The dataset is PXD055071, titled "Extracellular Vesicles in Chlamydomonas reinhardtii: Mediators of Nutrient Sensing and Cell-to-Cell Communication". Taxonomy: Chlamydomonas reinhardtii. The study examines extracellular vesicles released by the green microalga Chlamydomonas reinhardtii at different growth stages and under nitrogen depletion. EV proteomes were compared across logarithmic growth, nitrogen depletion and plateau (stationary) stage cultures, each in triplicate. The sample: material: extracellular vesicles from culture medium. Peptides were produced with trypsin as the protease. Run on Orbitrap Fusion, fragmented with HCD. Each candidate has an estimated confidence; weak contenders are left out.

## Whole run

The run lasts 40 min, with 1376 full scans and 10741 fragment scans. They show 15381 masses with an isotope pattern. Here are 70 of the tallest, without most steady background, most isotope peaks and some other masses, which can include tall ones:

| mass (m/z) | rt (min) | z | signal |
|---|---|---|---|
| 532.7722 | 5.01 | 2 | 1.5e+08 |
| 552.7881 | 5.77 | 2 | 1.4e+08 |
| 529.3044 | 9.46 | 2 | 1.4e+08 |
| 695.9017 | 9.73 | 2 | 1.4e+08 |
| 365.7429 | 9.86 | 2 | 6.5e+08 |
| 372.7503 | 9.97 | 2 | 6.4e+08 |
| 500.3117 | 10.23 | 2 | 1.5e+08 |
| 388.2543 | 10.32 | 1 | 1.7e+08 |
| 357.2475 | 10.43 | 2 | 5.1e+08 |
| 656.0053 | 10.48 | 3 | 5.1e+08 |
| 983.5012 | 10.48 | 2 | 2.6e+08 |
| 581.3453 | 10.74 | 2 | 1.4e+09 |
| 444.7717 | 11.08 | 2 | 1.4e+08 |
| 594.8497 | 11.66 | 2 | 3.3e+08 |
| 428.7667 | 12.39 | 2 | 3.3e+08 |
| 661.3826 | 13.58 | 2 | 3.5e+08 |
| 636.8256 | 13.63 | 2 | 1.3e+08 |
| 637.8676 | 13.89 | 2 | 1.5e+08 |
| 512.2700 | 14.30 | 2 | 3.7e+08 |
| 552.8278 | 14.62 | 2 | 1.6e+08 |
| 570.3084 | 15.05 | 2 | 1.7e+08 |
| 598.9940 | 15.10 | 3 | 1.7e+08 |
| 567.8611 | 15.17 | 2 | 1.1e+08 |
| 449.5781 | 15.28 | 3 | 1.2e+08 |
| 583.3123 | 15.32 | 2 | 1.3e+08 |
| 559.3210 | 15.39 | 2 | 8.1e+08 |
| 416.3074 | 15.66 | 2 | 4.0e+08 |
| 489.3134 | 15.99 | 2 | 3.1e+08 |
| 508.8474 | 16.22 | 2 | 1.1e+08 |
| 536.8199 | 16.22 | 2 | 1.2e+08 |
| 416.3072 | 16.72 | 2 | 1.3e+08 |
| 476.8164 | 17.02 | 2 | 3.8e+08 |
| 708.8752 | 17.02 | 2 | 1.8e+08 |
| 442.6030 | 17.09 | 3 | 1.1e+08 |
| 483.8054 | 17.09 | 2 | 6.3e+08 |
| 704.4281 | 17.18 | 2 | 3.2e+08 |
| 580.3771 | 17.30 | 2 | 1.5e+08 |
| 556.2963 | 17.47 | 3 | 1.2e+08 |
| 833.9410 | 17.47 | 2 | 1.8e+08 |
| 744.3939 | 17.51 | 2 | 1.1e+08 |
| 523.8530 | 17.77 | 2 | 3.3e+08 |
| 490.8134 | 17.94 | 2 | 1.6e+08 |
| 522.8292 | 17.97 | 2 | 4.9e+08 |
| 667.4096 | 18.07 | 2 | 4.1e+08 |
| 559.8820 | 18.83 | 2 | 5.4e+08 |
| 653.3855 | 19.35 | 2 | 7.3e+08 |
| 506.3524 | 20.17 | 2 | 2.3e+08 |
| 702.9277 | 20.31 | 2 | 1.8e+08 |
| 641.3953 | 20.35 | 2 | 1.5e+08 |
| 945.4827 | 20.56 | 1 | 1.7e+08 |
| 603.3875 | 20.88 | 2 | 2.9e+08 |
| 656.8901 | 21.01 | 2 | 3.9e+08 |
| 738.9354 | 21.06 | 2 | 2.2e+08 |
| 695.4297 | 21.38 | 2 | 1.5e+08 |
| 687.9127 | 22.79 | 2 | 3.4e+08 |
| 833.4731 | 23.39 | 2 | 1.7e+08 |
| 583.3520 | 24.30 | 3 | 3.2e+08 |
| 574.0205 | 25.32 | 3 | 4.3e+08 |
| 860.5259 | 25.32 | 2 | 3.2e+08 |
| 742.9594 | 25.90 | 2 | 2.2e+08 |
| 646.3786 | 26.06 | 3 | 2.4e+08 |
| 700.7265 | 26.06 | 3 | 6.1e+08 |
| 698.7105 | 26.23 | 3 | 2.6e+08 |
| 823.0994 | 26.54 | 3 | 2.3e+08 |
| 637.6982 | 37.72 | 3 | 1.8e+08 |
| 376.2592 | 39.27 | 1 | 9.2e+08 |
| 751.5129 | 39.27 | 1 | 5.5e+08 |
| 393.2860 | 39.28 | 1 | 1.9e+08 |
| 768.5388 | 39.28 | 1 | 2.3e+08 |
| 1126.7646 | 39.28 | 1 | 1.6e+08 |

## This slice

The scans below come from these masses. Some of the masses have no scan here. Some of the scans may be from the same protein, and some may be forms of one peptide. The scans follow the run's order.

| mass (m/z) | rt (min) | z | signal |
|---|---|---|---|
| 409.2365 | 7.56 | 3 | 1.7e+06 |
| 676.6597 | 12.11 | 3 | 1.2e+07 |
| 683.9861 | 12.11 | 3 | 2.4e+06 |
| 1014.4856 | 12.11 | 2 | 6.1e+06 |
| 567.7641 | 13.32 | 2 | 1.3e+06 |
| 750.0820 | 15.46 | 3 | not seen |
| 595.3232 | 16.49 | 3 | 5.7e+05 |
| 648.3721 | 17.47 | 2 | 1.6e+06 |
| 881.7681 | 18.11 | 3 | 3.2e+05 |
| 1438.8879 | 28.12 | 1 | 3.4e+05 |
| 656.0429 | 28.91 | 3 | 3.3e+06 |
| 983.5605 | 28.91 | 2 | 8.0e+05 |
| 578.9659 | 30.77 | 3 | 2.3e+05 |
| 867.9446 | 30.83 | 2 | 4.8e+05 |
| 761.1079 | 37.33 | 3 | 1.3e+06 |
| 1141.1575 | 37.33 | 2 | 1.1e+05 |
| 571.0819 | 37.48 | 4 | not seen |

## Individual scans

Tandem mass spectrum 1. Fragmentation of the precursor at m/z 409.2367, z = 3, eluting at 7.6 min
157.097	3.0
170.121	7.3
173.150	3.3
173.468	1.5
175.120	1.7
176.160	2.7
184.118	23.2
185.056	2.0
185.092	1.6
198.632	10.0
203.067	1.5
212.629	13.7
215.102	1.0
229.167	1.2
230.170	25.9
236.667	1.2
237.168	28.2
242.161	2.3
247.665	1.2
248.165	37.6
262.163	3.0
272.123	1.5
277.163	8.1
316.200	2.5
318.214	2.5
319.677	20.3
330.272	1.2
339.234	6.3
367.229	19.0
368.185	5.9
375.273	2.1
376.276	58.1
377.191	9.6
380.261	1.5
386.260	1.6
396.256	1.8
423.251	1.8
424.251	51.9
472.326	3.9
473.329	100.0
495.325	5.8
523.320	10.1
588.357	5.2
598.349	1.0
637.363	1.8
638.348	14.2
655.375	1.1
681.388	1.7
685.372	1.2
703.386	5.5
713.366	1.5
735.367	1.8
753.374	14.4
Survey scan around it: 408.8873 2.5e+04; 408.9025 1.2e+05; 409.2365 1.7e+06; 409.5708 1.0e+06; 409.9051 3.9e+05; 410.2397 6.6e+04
Top hit: (+229.16)-HGVDDPK(+229.16), 98%
From: Macrocin O-methyltransferase (CHLRE_09g417350v5, A0A2K3DG47)
Fragment annotation: internal GV = 157.097 | b1++ = 184.118 | b2++ = 212.629 | internal VD = 215.102 | whole tag = 230.170 | y2++ = 237.168 | b3++ = 262.163 | internal GVD = 272.123 | b4++ = 319.677 | a1 = 339.234 | b1 = 367.229 | b5-H2O++ = 368.185 | y1 = 376.276 | b5++ = 377.191 | a2 = 396.256 | b2 = 424.251 | y2 = 473.329 | a3 = 495.325 | b3 = 523.320 | y3 = 588.357 | b4 = 638.348 | y4-H2O = 685.372 | y4 = 703.386 | b5-H2O = 735.367 | b5 = 753.374

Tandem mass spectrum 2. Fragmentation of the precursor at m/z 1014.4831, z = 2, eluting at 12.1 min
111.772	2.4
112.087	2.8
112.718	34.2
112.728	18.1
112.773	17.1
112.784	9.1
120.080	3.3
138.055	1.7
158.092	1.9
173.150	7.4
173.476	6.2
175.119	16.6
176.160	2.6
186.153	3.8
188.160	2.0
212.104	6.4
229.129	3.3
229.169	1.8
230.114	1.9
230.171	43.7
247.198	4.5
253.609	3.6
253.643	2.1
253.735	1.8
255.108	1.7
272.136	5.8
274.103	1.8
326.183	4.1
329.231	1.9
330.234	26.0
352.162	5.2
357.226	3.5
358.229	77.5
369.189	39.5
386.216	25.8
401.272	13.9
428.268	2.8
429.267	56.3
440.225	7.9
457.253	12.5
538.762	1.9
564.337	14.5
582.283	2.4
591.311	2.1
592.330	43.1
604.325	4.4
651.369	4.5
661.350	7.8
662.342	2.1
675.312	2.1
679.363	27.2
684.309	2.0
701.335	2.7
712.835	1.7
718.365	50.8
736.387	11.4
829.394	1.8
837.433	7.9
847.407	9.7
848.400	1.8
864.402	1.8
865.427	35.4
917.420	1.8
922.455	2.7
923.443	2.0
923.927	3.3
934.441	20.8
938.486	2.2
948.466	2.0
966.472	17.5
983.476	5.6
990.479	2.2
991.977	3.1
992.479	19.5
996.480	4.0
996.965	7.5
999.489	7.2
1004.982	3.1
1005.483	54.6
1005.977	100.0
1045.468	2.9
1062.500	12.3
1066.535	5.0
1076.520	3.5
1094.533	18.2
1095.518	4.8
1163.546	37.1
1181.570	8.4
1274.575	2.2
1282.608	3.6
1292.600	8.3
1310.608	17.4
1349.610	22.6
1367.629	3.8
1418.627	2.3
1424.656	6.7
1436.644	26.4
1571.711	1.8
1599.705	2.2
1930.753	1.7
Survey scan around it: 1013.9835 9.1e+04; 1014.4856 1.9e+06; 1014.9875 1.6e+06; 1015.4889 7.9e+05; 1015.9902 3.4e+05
Top hit: (+229.16)-QAYSGETQSEGGFAPNR, 99%
From: Oxygen-evolving enhancer protein 2, chloroplastic (PSBP, P11471)
Fragment annotation: immonium R-NH3 = 112.087 | immonium F = 120.080 | y1-NH3 = 158.092 | y1 = 175.119 | internal PN = 212.104 | internal TQ = 230.114 | whole tag = 230.171 | y2-NH3 = 272.136 | internal SGE = 274.103 | a1 = 330.234 | b1 = 358.229 | y3-NH3 = 369.189 | y3 = 386.216 | a2 = 401.272 | b2 = 429.267 | y4-NH3 = 440.225 | y4 = 457.253 | a3 = 564.337 | y11++ = 582.283 | b3 = 592.330 | y5 = 604.325 | a4 = 651.369 | y6 = 661.350 | b4-NH3 = 662.342 | y13++ = 675.312 | b4 = 679.363 | y7-NH3 = 701.335 | y7 = 718.365 | b5 = 736.387 | y8-H2O = 829.394 | a6 = 837.433 | y8 = 847.407 | b6-NH3 = 848.400 | b6 = 865.427 | y9-NH3 = 917.420 | y9 = 934.441 | a7 = 938.486 | b7-H2O = 948.466 | b7 = 966.472 | prec-H2O++ = 1005.483 | prec-NH3++ = 1005.977 | y10-NH3 = 1045.468 | y10 = 1062.500 | a8 = 1066.535 | b8-H2O = 1076.520 | b8 = 1094.533 | y11 = 1163.546 | b9 = 1181.570 | y12-H2O = 1274.575 | a10 = 1282.608 | y12 = 1292.600 | b10 = 1310.608 | y13 = 1349.610 | b11 = 1367.629 | y14-H2O = 1418.627 | b12 = 1424.656 | y14 = 1436.644 | b13 = 1571.711 | y15 = 1599.705

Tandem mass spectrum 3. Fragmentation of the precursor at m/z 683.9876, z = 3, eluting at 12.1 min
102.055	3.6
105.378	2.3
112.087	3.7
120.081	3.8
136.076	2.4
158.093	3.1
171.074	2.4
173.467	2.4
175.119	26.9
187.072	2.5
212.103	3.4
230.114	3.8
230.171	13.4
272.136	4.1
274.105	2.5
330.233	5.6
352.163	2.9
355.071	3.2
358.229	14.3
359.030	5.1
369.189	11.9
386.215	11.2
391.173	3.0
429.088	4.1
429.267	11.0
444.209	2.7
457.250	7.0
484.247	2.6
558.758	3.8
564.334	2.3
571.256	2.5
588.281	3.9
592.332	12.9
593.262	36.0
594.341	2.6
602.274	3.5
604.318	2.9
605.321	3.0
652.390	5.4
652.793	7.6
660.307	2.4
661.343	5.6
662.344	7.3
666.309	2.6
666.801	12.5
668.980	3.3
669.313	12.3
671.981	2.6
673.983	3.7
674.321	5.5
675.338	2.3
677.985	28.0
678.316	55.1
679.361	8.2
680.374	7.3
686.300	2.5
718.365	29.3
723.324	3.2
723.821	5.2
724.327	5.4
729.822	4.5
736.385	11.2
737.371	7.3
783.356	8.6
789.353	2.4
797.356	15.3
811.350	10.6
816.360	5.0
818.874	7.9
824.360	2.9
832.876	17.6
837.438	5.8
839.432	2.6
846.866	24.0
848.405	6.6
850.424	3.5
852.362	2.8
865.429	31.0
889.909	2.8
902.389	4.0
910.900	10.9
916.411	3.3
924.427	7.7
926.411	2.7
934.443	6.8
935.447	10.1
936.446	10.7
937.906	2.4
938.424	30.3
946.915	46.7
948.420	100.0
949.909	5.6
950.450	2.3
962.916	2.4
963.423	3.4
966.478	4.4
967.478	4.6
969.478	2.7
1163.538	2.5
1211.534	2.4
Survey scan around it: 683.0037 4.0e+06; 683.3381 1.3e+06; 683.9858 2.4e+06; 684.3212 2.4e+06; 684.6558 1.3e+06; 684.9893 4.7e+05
Top hit: unidentified

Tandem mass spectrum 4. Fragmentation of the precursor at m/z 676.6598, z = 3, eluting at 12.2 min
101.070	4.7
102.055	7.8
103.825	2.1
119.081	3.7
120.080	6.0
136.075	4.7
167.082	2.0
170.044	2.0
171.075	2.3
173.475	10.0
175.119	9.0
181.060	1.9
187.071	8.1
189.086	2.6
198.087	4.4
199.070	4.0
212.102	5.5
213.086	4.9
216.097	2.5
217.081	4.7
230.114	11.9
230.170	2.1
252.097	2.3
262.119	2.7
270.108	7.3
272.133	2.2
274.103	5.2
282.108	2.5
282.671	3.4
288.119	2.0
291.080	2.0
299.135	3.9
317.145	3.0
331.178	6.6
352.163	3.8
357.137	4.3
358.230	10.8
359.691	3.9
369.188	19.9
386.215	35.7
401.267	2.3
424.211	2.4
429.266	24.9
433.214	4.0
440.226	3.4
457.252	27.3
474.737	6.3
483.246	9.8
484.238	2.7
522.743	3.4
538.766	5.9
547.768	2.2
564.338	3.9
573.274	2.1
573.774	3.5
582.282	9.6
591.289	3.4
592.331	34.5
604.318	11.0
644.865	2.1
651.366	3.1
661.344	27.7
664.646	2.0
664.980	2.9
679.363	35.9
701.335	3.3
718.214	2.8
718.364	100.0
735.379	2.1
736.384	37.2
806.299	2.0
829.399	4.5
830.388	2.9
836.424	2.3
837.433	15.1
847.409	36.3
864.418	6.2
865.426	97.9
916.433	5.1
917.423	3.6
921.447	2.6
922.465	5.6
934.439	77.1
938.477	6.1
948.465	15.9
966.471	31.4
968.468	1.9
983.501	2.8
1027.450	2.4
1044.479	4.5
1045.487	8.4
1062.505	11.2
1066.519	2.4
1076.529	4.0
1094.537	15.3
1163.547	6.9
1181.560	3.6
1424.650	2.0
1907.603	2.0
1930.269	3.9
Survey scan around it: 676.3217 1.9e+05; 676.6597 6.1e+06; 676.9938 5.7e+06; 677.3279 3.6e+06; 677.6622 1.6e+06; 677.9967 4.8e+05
Same neutral mass as scan 2, at another charge and at about the same time. Shared peaks include that scan's y5, y6, y7, y8, y9, y10, y11 and y11++.
Top hit: (+229.16)-QAYSGETQSEGGFAPNR, 99%
From: Oxygen-evolving enhancer protein 2, chloroplastic (PSBP, P11471)
Fragment annotation: immonium Q = 101.070 | immonium E = 102.055 | immonium F = 120.080 | immonium Y = 136.075 | y1 = 175.119 | internal GE = 187.071 | internal SE-CO = 189.086 | internal QS-H2O = 198.087 | internal SE-H2O = 199.070 | internal PN = 212.102 | internal QS = 216.097 | internal SE = 217.081 | internal TQ = 230.114 | whole tag = 230.170 | internal GGF = 262.119 | internal GET-H2O = 270.108 | y2-NH3 = 272.133 | internal SGE = 274.103 | internal GET = 288.119 | internal TQS-H2O = 299.135 | internal TQS = 317.145 | y6++ = 331.178 | b1 = 358.230 | y7++ = 359.691 | y3-NH3 = 369.188 | y3 = 386.215 | a2 = 401.267 | y8++ = 424.211 | b2 = 429.266 | y4-NH3 = 440.226 | y4 = 457.252 | y10-H2O++ = 522.743 | a3 = 564.338 | y11-H2O++ = 573.274 | y11++ = 582.282 | b3 = 592.331 | y5 = 604.318 | a4 = 651.366 | y6 = 661.344 | b4 = 679.363 | y7-NH3 = 701.335 | y7 = 718.364 | b5 = 736.384 | y8-H2O = 829.399 | y8-NH3 = 830.388 | a6 = 837.433 | y8 = 847.409 | b6 = 865.426 | y9-H2O = 916.433 | y9-NH3 = 917.423 | y9 = 934.439 | a7 = 938.477 | b7-H2O = 948.465 | b7 = 966.471 | y10-H2O = 1044.479 | y10 = 1062.505 | b8-H2O = 1076.529 | b8 = 1094.537 | y11 = 1163.547 | b9 = 1181.560 | b12 = 1424.650

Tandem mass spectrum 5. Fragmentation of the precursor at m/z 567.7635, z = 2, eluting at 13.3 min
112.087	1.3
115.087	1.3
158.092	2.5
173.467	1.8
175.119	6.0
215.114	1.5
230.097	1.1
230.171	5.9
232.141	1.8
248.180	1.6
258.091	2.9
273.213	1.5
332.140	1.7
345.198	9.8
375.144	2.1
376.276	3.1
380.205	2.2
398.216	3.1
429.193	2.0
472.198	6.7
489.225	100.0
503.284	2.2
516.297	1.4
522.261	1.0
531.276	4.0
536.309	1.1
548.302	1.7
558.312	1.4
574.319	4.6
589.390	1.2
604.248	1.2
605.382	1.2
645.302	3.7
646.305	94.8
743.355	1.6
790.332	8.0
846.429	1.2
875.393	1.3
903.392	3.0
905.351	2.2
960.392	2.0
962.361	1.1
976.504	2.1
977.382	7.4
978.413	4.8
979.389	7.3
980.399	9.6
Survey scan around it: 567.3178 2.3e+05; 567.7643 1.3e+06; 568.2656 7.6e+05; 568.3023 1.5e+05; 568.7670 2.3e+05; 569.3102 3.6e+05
Top hit: (+229.16)-DWDPC(+57.02)GR, 99%
From: Macrocin O-methyltransferase (CHLRE_09g417350v5, A0A2K3DG47)
Fragment annotation: immonium R-NH3 = 112.087 | y1-NH3 = 158.092 | y1 = 175.119 | y2-NH3 = 215.114 | internal PC(+57.02)-CO = 230.097 | whole tag = 230.171 | y2 = 232.141 | internal PC(+57.02) = 258.091 | b1 = 345.198 | y3-NH3 = 375.144 | y4-NH3 = 472.198 | y4 = 489.225 | a2 = 503.284 | b2 = 531.276 | y5 = 604.248 | b3 = 646.305 | b4 = 743.355 | y6 = 790.332 | a5 = 875.393 | b5 = 903.392

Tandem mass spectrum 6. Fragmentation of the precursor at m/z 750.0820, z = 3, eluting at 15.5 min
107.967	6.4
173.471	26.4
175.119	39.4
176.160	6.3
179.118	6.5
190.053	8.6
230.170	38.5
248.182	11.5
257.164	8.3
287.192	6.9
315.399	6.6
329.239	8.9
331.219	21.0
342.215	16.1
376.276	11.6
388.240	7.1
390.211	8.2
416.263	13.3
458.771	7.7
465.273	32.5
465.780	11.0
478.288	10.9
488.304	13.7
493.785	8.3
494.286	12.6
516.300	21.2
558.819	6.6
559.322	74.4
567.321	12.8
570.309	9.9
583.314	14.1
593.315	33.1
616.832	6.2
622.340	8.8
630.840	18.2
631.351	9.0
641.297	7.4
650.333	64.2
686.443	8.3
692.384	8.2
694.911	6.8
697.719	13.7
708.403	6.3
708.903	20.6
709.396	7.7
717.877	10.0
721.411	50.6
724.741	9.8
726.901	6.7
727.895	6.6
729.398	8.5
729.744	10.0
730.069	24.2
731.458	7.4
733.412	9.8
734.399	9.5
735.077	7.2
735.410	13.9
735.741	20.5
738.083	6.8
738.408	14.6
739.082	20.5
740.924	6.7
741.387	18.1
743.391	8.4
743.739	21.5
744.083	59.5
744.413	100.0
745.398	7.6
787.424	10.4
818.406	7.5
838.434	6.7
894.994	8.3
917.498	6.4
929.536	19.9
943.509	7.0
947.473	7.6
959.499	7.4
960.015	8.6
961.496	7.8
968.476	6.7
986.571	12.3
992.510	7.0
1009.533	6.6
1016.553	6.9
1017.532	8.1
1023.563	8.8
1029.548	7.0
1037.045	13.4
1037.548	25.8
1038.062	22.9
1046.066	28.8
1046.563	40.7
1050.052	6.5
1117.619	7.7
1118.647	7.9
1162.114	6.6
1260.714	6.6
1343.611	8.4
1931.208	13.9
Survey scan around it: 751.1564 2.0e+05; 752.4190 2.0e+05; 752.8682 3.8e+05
Top hit: none found

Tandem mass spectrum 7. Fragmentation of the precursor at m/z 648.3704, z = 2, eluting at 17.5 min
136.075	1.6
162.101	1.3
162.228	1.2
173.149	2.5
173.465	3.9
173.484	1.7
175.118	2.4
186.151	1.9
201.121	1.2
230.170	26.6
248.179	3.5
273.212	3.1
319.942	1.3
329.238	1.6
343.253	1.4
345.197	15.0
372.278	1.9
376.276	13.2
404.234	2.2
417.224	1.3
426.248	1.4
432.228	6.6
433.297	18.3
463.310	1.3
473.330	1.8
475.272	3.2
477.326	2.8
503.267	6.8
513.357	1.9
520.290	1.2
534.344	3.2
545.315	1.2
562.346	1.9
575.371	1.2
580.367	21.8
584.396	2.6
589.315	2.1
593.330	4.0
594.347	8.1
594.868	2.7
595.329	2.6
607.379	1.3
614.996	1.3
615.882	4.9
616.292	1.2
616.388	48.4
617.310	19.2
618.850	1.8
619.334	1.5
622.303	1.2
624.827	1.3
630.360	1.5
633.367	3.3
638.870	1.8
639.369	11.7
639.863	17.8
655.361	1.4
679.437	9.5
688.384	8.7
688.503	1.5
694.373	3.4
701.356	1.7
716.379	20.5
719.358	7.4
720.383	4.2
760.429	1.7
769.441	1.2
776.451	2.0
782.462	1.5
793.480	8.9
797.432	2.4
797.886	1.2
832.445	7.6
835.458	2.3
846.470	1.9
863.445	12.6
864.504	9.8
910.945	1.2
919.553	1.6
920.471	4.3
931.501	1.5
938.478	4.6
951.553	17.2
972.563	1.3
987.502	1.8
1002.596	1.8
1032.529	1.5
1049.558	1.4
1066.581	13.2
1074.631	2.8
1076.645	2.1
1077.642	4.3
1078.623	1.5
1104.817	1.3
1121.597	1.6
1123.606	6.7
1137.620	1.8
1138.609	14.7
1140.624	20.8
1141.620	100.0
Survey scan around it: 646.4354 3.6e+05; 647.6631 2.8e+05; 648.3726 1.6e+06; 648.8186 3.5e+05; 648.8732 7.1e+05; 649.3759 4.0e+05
Top hit: (+229.16)-DSANVFGK(+229.16), 99%
From: Oxygen-evolving enhancer protein 2, chloroplastic (PSBP, P11471)
Fragment annotation: whole tag = 230.170 | b1 = 345.197 | y1 = 376.276 | a2 = 404.234 | b2 = 432.228 | y2 = 433.297 | a3 = 475.272 | b3 = 503.267 | y3 = 580.367 | a4 = 589.315 | b4 = 617.310 | prec-H2O++ = 639.369 | prec-NH3++ = 639.863 | y4 = 679.437 | a5 = 688.384 | b5 = 716.379 | y5-NH3 = 776.451 | y5 = 793.480 | a6 = 835.458 | b6 = 863.445 | b7 = 920.471 | y7 = 951.553

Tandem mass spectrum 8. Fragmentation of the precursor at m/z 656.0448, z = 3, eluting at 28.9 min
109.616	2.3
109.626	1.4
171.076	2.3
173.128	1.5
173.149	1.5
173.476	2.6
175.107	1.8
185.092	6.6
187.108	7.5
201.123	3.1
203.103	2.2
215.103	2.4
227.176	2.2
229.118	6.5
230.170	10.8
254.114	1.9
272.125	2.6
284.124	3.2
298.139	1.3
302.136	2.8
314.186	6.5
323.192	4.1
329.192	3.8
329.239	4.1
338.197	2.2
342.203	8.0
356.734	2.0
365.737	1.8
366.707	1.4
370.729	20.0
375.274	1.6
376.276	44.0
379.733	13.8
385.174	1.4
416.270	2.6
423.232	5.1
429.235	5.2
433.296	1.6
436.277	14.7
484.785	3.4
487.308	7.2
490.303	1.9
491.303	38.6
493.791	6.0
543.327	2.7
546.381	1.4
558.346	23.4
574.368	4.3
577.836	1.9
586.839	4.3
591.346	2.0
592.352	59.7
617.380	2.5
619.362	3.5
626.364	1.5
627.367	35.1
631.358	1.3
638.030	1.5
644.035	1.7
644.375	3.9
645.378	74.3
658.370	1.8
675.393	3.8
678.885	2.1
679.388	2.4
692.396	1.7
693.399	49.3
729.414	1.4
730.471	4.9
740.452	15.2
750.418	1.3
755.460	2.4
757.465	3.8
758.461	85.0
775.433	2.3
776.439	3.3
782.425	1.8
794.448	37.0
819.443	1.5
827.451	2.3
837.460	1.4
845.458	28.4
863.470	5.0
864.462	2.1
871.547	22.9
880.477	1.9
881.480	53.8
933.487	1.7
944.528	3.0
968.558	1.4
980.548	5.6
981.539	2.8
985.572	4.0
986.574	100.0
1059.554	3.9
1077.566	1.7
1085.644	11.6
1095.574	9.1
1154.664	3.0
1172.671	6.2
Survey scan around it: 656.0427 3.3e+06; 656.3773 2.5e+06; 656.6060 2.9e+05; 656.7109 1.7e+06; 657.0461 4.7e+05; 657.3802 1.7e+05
Top hit: (+229.16)-VSAASLLDVSTTTDK(+229.16), 99%
From: Oxygen-evolving enhancer protein 2, chloroplastic (PSBP, P11471)
Fragment annotation: internal SL-CO = 173.128 | internal TT-CO = 175.107 | internal TT-H2O = 185.092 | internal VS = 187.108 | internal SL = 201.123 | internal TT = 203.103 | internal DV = 215.103 | internal LL = 227.176 | internal LD = 229.118 | whole tag = 230.170 | internal DVS-H2O = 284.124 | internal DVS = 302.136 | b1 = 329.239 | y4-H2O++ = 338.197 | internal LLD = 342.203 | y1 = 376.276 | b2 = 416.270 | internal SLLD = 429.235 | b3 = 487.308 | y2 = 491.303 | b4 = 558.346 | y3 = 592.352 | a5 = 617.380 | b5-H2O = 627.367 | b5 = 645.378 | y4-H2O = 675.393 | y4 = 693.399 | a6 = 730.471 | b6-H2O = 740.452 | b6 = 758.461 | y5-H2O = 776.439 | y5 = 794.448 | y14++ = 819.443 | y6-H2O = 863.470 | b7 = 871.547 | y6 = 881.480 | b8-H2O = 968.558 | y7 = 980.548 | b8 = 986.574 | y8-H2O = 1077.566 | b9 = 1085.644 | y8 = 1095.574 | b10-H2O = 1154.664 | b10 = 1172.671

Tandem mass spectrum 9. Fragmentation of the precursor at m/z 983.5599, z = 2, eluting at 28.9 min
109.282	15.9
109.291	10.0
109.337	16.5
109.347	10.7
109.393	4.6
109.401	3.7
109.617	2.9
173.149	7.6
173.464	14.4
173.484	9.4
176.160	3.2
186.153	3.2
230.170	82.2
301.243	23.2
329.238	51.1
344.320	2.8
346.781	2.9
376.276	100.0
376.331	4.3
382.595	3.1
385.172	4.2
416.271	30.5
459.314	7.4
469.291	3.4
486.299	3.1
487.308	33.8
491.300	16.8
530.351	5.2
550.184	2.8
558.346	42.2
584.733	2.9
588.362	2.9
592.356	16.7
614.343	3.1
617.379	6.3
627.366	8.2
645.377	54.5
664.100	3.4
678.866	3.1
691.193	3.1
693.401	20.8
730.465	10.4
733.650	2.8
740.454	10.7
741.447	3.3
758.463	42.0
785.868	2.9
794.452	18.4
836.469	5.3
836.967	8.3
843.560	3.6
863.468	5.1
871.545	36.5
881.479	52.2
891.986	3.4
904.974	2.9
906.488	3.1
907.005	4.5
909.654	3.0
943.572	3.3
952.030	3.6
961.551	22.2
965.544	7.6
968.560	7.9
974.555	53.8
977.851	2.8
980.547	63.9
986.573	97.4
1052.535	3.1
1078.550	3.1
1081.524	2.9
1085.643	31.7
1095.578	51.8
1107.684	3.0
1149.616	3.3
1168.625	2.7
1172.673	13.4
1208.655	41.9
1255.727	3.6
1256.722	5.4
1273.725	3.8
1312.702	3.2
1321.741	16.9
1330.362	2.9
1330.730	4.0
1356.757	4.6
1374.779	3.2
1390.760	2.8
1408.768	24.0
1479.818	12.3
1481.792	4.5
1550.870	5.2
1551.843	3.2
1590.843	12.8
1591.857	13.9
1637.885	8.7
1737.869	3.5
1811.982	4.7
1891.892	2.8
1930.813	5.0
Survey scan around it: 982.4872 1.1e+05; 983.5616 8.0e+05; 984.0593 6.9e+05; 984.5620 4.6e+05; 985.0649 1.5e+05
Same neutral mass as scan 8, in a different charge state and at about the same time. Shared peaks include scan 8's y1, y2, y3, y4, y5, y6, y7 and y8.
Top hit: (+229.16)-VSAASLLDVSTTTDK(+229.16), 99%
From: Oxygen-evolving enhancer protein 2, chloroplastic (PSBP, P11471)
Fragment annotation: whole tag = 230.170 | a1 = 301.243 | b1 = 329.238 | y1 = 376.276 | b2 = 416.271 | a3 = 459.314 | b3 = 487.308 | y2 = 491.300 | a4 = 530.351 | b4 = 558.346 | y3 = 592.356 | a5 = 617.379 | b5-H2O = 627.366 | b5 = 645.377 | y4 = 693.401 | a6 = 730.465 | b6-H2O = 740.454 | b6 = 758.463 | y5 = 794.452 | y6-H2O = 863.468 | b7 = 871.545 | y6 = 881.479 | b8-H2O = 968.560 | prec-H2O++ = 974.555 | y7 = 980.547 | b8 = 986.573 | y8-NH3 = 1078.550 | b9 = 1085.643 | y8 = 1095.578 | b10 = 1172.673 | y9 = 1208.655 | b11 = 1273.725 | y10 = 1321.741 | b12-H2O = 1356.757 | b12 = 1374.779 | y11-H2O = 1390.760 | y11 = 1408.768 | y12 = 1479.818 | b14 = 1590.843 | b14 M+1 = 1591.857 | y14 = 1637.885

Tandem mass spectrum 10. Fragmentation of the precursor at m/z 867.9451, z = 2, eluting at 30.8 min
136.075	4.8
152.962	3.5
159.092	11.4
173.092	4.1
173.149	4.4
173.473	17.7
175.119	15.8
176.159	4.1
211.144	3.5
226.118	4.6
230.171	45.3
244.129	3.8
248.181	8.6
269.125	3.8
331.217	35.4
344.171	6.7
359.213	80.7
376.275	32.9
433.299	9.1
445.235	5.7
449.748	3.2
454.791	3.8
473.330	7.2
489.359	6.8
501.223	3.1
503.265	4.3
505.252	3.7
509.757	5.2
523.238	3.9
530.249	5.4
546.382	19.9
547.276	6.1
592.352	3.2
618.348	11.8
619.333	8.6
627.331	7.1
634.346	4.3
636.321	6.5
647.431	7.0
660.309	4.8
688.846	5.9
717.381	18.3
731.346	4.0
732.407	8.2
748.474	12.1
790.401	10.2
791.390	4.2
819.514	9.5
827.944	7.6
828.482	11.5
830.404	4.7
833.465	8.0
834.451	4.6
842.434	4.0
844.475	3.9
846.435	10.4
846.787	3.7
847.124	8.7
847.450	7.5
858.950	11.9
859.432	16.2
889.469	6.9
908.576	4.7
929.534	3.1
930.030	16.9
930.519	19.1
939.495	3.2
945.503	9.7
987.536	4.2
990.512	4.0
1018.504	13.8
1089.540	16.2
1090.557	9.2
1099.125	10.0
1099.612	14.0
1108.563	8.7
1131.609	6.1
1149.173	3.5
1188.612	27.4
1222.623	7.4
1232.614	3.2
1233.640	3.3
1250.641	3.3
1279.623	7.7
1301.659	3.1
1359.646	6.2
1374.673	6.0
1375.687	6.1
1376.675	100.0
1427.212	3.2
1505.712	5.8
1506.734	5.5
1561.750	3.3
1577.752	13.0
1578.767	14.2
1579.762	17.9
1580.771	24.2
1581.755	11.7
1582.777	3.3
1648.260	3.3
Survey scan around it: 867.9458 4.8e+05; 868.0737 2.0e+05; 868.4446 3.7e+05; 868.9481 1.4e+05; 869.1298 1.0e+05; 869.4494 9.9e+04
Top hit: (+229.16)-EPGNYVEAVWWR, 99%
From: Macrocin O-methyltransferase (CHLRE_09g417350v5, A0A2K3DG47)
Fragment annotation: immonium Y = 136.075 | immonium W = 159.092 | y1 = 175.119 | whole tag = 230.171 | internal PGN = 269.125 | a1 = 331.217 | y2-NH3 = 344.171 | b1 = 359.213 | y3-NH3 = 530.249 | y3 = 547.276 | b4 = 627.331 | y11++ = 688.846 | y5 = 717.381 | b5 = 790.401 | y6 = 846.435 | prec-H2O++ = 858.950 | prec-NH3++ = 859.432 | b6 = 889.469 | y7 = 945.503 | a7 = 990.512 | b7 = 1018.504 | b8 = 1089.540 | y8-H2O = 1090.557 | y8 = 1108.563 | b9 = 1188.612 | y9 = 1222.623 | y10 = 1279.623 | y11-NH3 = 1359.646 | b10 = 1374.673 | b10 M+1 = 1375.687 | y11 = 1376.675

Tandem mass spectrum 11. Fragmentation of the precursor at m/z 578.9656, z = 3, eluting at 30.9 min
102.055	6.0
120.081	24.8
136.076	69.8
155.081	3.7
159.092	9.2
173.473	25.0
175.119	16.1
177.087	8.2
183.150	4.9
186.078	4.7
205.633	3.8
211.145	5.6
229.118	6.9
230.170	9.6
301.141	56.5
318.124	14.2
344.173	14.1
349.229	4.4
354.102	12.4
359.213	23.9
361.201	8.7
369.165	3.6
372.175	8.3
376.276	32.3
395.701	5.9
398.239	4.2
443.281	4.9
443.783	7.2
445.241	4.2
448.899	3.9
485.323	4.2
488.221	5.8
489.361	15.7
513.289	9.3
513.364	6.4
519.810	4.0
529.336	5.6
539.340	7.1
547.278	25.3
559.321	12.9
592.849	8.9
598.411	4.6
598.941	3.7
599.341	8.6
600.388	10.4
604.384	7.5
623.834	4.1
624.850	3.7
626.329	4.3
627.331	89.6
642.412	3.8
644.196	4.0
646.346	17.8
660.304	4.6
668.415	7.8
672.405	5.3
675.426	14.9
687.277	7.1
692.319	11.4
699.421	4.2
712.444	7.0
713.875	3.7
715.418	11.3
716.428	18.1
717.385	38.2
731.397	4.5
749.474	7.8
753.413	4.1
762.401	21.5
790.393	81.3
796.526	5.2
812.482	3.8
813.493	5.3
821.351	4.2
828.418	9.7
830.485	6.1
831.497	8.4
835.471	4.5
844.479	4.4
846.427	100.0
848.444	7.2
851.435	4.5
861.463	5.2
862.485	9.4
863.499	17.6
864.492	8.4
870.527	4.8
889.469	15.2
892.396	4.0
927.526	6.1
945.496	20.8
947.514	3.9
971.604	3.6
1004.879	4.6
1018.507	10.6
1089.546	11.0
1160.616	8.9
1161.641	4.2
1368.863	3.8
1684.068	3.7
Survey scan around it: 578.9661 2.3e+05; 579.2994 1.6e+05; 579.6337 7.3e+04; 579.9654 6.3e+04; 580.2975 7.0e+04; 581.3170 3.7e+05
Same neutral mass as scan 10, at another charge and at about the same time. Recurring here: scan 10's b6, b7, b8, y1, y3, y5, y6 and y7.
Top hit: (+229.16)-EPGNYVEAVWWR, 99%
From: Macrocin O-methyltransferase (CHLRE_09g417350v5, A0A2K3DG47)
Fragment annotation: immonium E = 102.055 | immonium Y = 136.076 | internal PG = 155.081 | immonium W = 159.092 | y1 = 175.119 | internal VE = 229.118 | whole tag = 230.170 | y2-NH3 = 344.173 | b1 = 359.213 | y2 = 361.201 | b3 = 513.289 | y3 = 547.278 | b4 = 627.331 | y4 = 646.346 | internal PGNYVE = 660.304 | y5 = 717.385 | a5 = 762.401 | b5 = 790.393 | y6-H2O = 828.418 | y6 = 846.427 | a6 = 861.463 | b6 = 889.469 | y7 = 945.496 | b7 = 1018.507 | b8 = 1089.546

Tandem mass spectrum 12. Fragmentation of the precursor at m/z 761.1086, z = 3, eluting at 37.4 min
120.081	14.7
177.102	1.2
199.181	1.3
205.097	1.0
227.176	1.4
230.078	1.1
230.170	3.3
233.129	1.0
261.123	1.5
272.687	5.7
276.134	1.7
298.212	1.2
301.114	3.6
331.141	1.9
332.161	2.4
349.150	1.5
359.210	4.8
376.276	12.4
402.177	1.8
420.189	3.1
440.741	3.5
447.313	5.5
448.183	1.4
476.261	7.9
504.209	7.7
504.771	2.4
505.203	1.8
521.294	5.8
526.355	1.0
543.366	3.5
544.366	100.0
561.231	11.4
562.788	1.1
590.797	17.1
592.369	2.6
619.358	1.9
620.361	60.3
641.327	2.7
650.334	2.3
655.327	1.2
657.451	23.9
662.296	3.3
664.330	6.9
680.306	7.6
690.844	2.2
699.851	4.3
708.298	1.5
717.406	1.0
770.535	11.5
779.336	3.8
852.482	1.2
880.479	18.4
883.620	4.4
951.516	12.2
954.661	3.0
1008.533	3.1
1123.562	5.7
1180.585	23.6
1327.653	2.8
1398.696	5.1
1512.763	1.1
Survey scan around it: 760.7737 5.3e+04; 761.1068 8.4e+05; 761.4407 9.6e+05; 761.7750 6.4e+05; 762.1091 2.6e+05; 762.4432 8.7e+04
Top hit: (+229.16)-SGFVPYAGDGFALLLPAK(+229.16), 99%
From: Oxygen-evolving enhancer protein 2, chloroplastic (PSBP, P11471)
Fragment annotation: immonium F = 120.081 | internal GF-CO = 177.102 | internal LL-CO = 199.181 | internal GF = 205.097 | internal LL = 227.176 | internal GDG = 230.078 | whole tag = 230.170 | internal PY-CO = 233.129 | internal PY = 261.123 | y3++ = 272.687 | internal GFA = 276.134 | internal ALL = 298.212 | internal AGDG = 301.114 | internal PYA = 332.161 | y1 = 376.276 | y2 = 447.313 | internal PYAGD = 504.209 | b3 = 521.294 | y3-H2O = 526.355 | y3 = 544.366 | internal PYAGDG = 561.231 | a4 = 592.369 | b4 = 620.361 | y4 = 657.451 | y5 = 770.535 | a6 = 852.482 | b6 = 880.479 | y6 = 883.620 | b7 = 951.516 | y7 = 954.661 | b8 = 1008.533 | b9 = 1123.562 | b10 = 1180.585 | b11 = 1327.653 | b12 = 1398.696

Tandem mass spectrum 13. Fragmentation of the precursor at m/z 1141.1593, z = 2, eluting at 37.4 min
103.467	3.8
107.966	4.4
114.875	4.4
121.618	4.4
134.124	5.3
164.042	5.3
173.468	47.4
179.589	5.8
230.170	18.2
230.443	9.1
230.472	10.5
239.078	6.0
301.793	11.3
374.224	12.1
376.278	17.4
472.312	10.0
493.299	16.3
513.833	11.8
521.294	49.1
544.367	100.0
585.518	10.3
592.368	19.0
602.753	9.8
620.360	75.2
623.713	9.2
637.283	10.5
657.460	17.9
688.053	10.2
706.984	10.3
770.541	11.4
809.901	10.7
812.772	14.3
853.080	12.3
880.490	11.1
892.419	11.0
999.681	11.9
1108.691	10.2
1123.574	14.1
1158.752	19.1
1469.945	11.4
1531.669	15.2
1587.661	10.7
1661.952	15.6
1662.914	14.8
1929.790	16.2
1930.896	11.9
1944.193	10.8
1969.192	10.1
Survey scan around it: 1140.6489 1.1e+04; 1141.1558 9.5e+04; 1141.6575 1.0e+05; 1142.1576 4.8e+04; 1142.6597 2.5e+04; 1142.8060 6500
Same neutral mass as scan 12, in a different charge state and at about the same time. The peaks in common include scan 12's b3, b4, b6, b9, y1, y3, y4 and y5.
Top hit: (+229.16)-SGFVPYAGDGFALLLPAK(+229.16), 99%
From: Oxygen-evolving enhancer protein 2, chloroplastic (PSBP, P11471)
Fragment annotation: whole tag = 230.170 | b2 = 374.224 | y1 = 376.278 | a3 = 493.299 | b3 = 521.294 | y3 = 544.367 | a4 = 592.368 | b4 = 620.360 | y4 = 657.460 | y5 = 770.541 | b6 = 880.490 | b9 = 1123.574 | y9 = 1158.752 | y14 = 1661.952

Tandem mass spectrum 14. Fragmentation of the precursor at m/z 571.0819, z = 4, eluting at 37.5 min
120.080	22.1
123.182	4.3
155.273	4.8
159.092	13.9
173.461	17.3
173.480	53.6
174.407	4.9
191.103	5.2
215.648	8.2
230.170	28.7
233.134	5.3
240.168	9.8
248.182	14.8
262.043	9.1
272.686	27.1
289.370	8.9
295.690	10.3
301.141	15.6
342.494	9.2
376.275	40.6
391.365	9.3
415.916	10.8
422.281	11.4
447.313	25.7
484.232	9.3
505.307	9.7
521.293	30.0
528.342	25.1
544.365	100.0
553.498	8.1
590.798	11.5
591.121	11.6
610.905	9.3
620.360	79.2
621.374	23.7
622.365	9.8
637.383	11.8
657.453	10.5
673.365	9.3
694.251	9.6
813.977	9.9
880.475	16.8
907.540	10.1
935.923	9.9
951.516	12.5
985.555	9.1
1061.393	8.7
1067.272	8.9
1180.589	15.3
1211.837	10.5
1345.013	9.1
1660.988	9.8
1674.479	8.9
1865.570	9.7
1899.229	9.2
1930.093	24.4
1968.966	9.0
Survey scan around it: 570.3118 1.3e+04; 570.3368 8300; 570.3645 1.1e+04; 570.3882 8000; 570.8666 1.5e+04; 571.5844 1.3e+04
The same neutral mass as scan 12, in a different charge state and at about the same time. The peaks in common include that scan's b6, b7, b10, y1, y2, y3, y3++ and y4.
Top hit: (+229.16)-SGFVPYAGDGFALLLPAK(+229.16), 99%
From: Oxygen-evolving enhancer protein 2, chloroplastic (PSBP, P11471)
Fragment annotation: immonium F = 120.080 | y2-NH3++ = 215.648 | whole tag = 230.170 | y3++ = 272.686 | y1 = 376.275 | y2 = 447.313 | b3 = 521.293 | y3 = 544.365 | b4 = 620.360 | y10++ = 637.383 | y4 = 657.453 | b6 = 880.475 | b7 = 951.516 | b10 = 1180.589

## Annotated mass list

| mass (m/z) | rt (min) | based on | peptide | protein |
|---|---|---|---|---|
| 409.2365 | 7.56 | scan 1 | (+229.16)-HGVDDPK(+229.16) | Macrocin O-methyltransferase (A0A2K3DG47) |
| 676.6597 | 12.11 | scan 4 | (+229.16)-QAYSGETQSEGGFAPNR | PSBP |
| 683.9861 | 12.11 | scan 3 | no label | - |
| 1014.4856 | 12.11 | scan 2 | (+229.16)-QAYSGETQSEGGFAPNR | PSBP |
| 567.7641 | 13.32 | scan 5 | (+229.16)-DWDPC(+57.02)GR | Macrocin O-methyltransferase (A0A2K3DG47) |
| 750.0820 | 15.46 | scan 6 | no label | - |
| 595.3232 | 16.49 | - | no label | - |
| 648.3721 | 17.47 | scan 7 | (+229.16)-DSANVFGK(+229.16) | PSBP |
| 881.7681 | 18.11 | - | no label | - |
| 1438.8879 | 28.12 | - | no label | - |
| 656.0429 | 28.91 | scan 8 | (+229.16)-VSAASLLDVSTTTDK(+229.16) | PSBP |
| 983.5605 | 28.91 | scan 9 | (+229.16)-VSAASLLDVSTTTDK(+229.16) | PSBP |
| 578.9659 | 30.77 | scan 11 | (+229.16)-EPGNYVEAVWWR | Macrocin O-methyltransferase (A0A2K3DG47) |
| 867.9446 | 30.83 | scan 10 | (+229.16)-EPGNYVEAVWWR | Macrocin O-methyltransferase (A0A2K3DG47) |
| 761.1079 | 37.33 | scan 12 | (+229.16)-SGFVPYAGDGFALLLPAK(+229.16) | PSBP |
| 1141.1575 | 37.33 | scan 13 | (+229.16)-SGFVPYAGDGFALLLPAK(+229.16) | PSBP |
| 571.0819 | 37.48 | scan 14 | (+229.16)-SGFVPYAGDGFALLLPAK(+229.16) | PSBP |

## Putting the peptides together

- Scans 1, 5, 10 and 11: 3 peptides of Macrocin O-methyltransferase (CHLRE_09g417350v5, A0A2K3DG47). These scans cover residues 121-127, 172-178 and 262-273 of its 283 residues.
- Scans 2, 4, 7, 8, 9, 12, 13 and 14: 4 peptides of Oxygen-evolving enhancer protein 2, chloroplastic (PSBP, P11471). These scans cover residues 61-68, 73-90 and 148-179 of its 245 residues.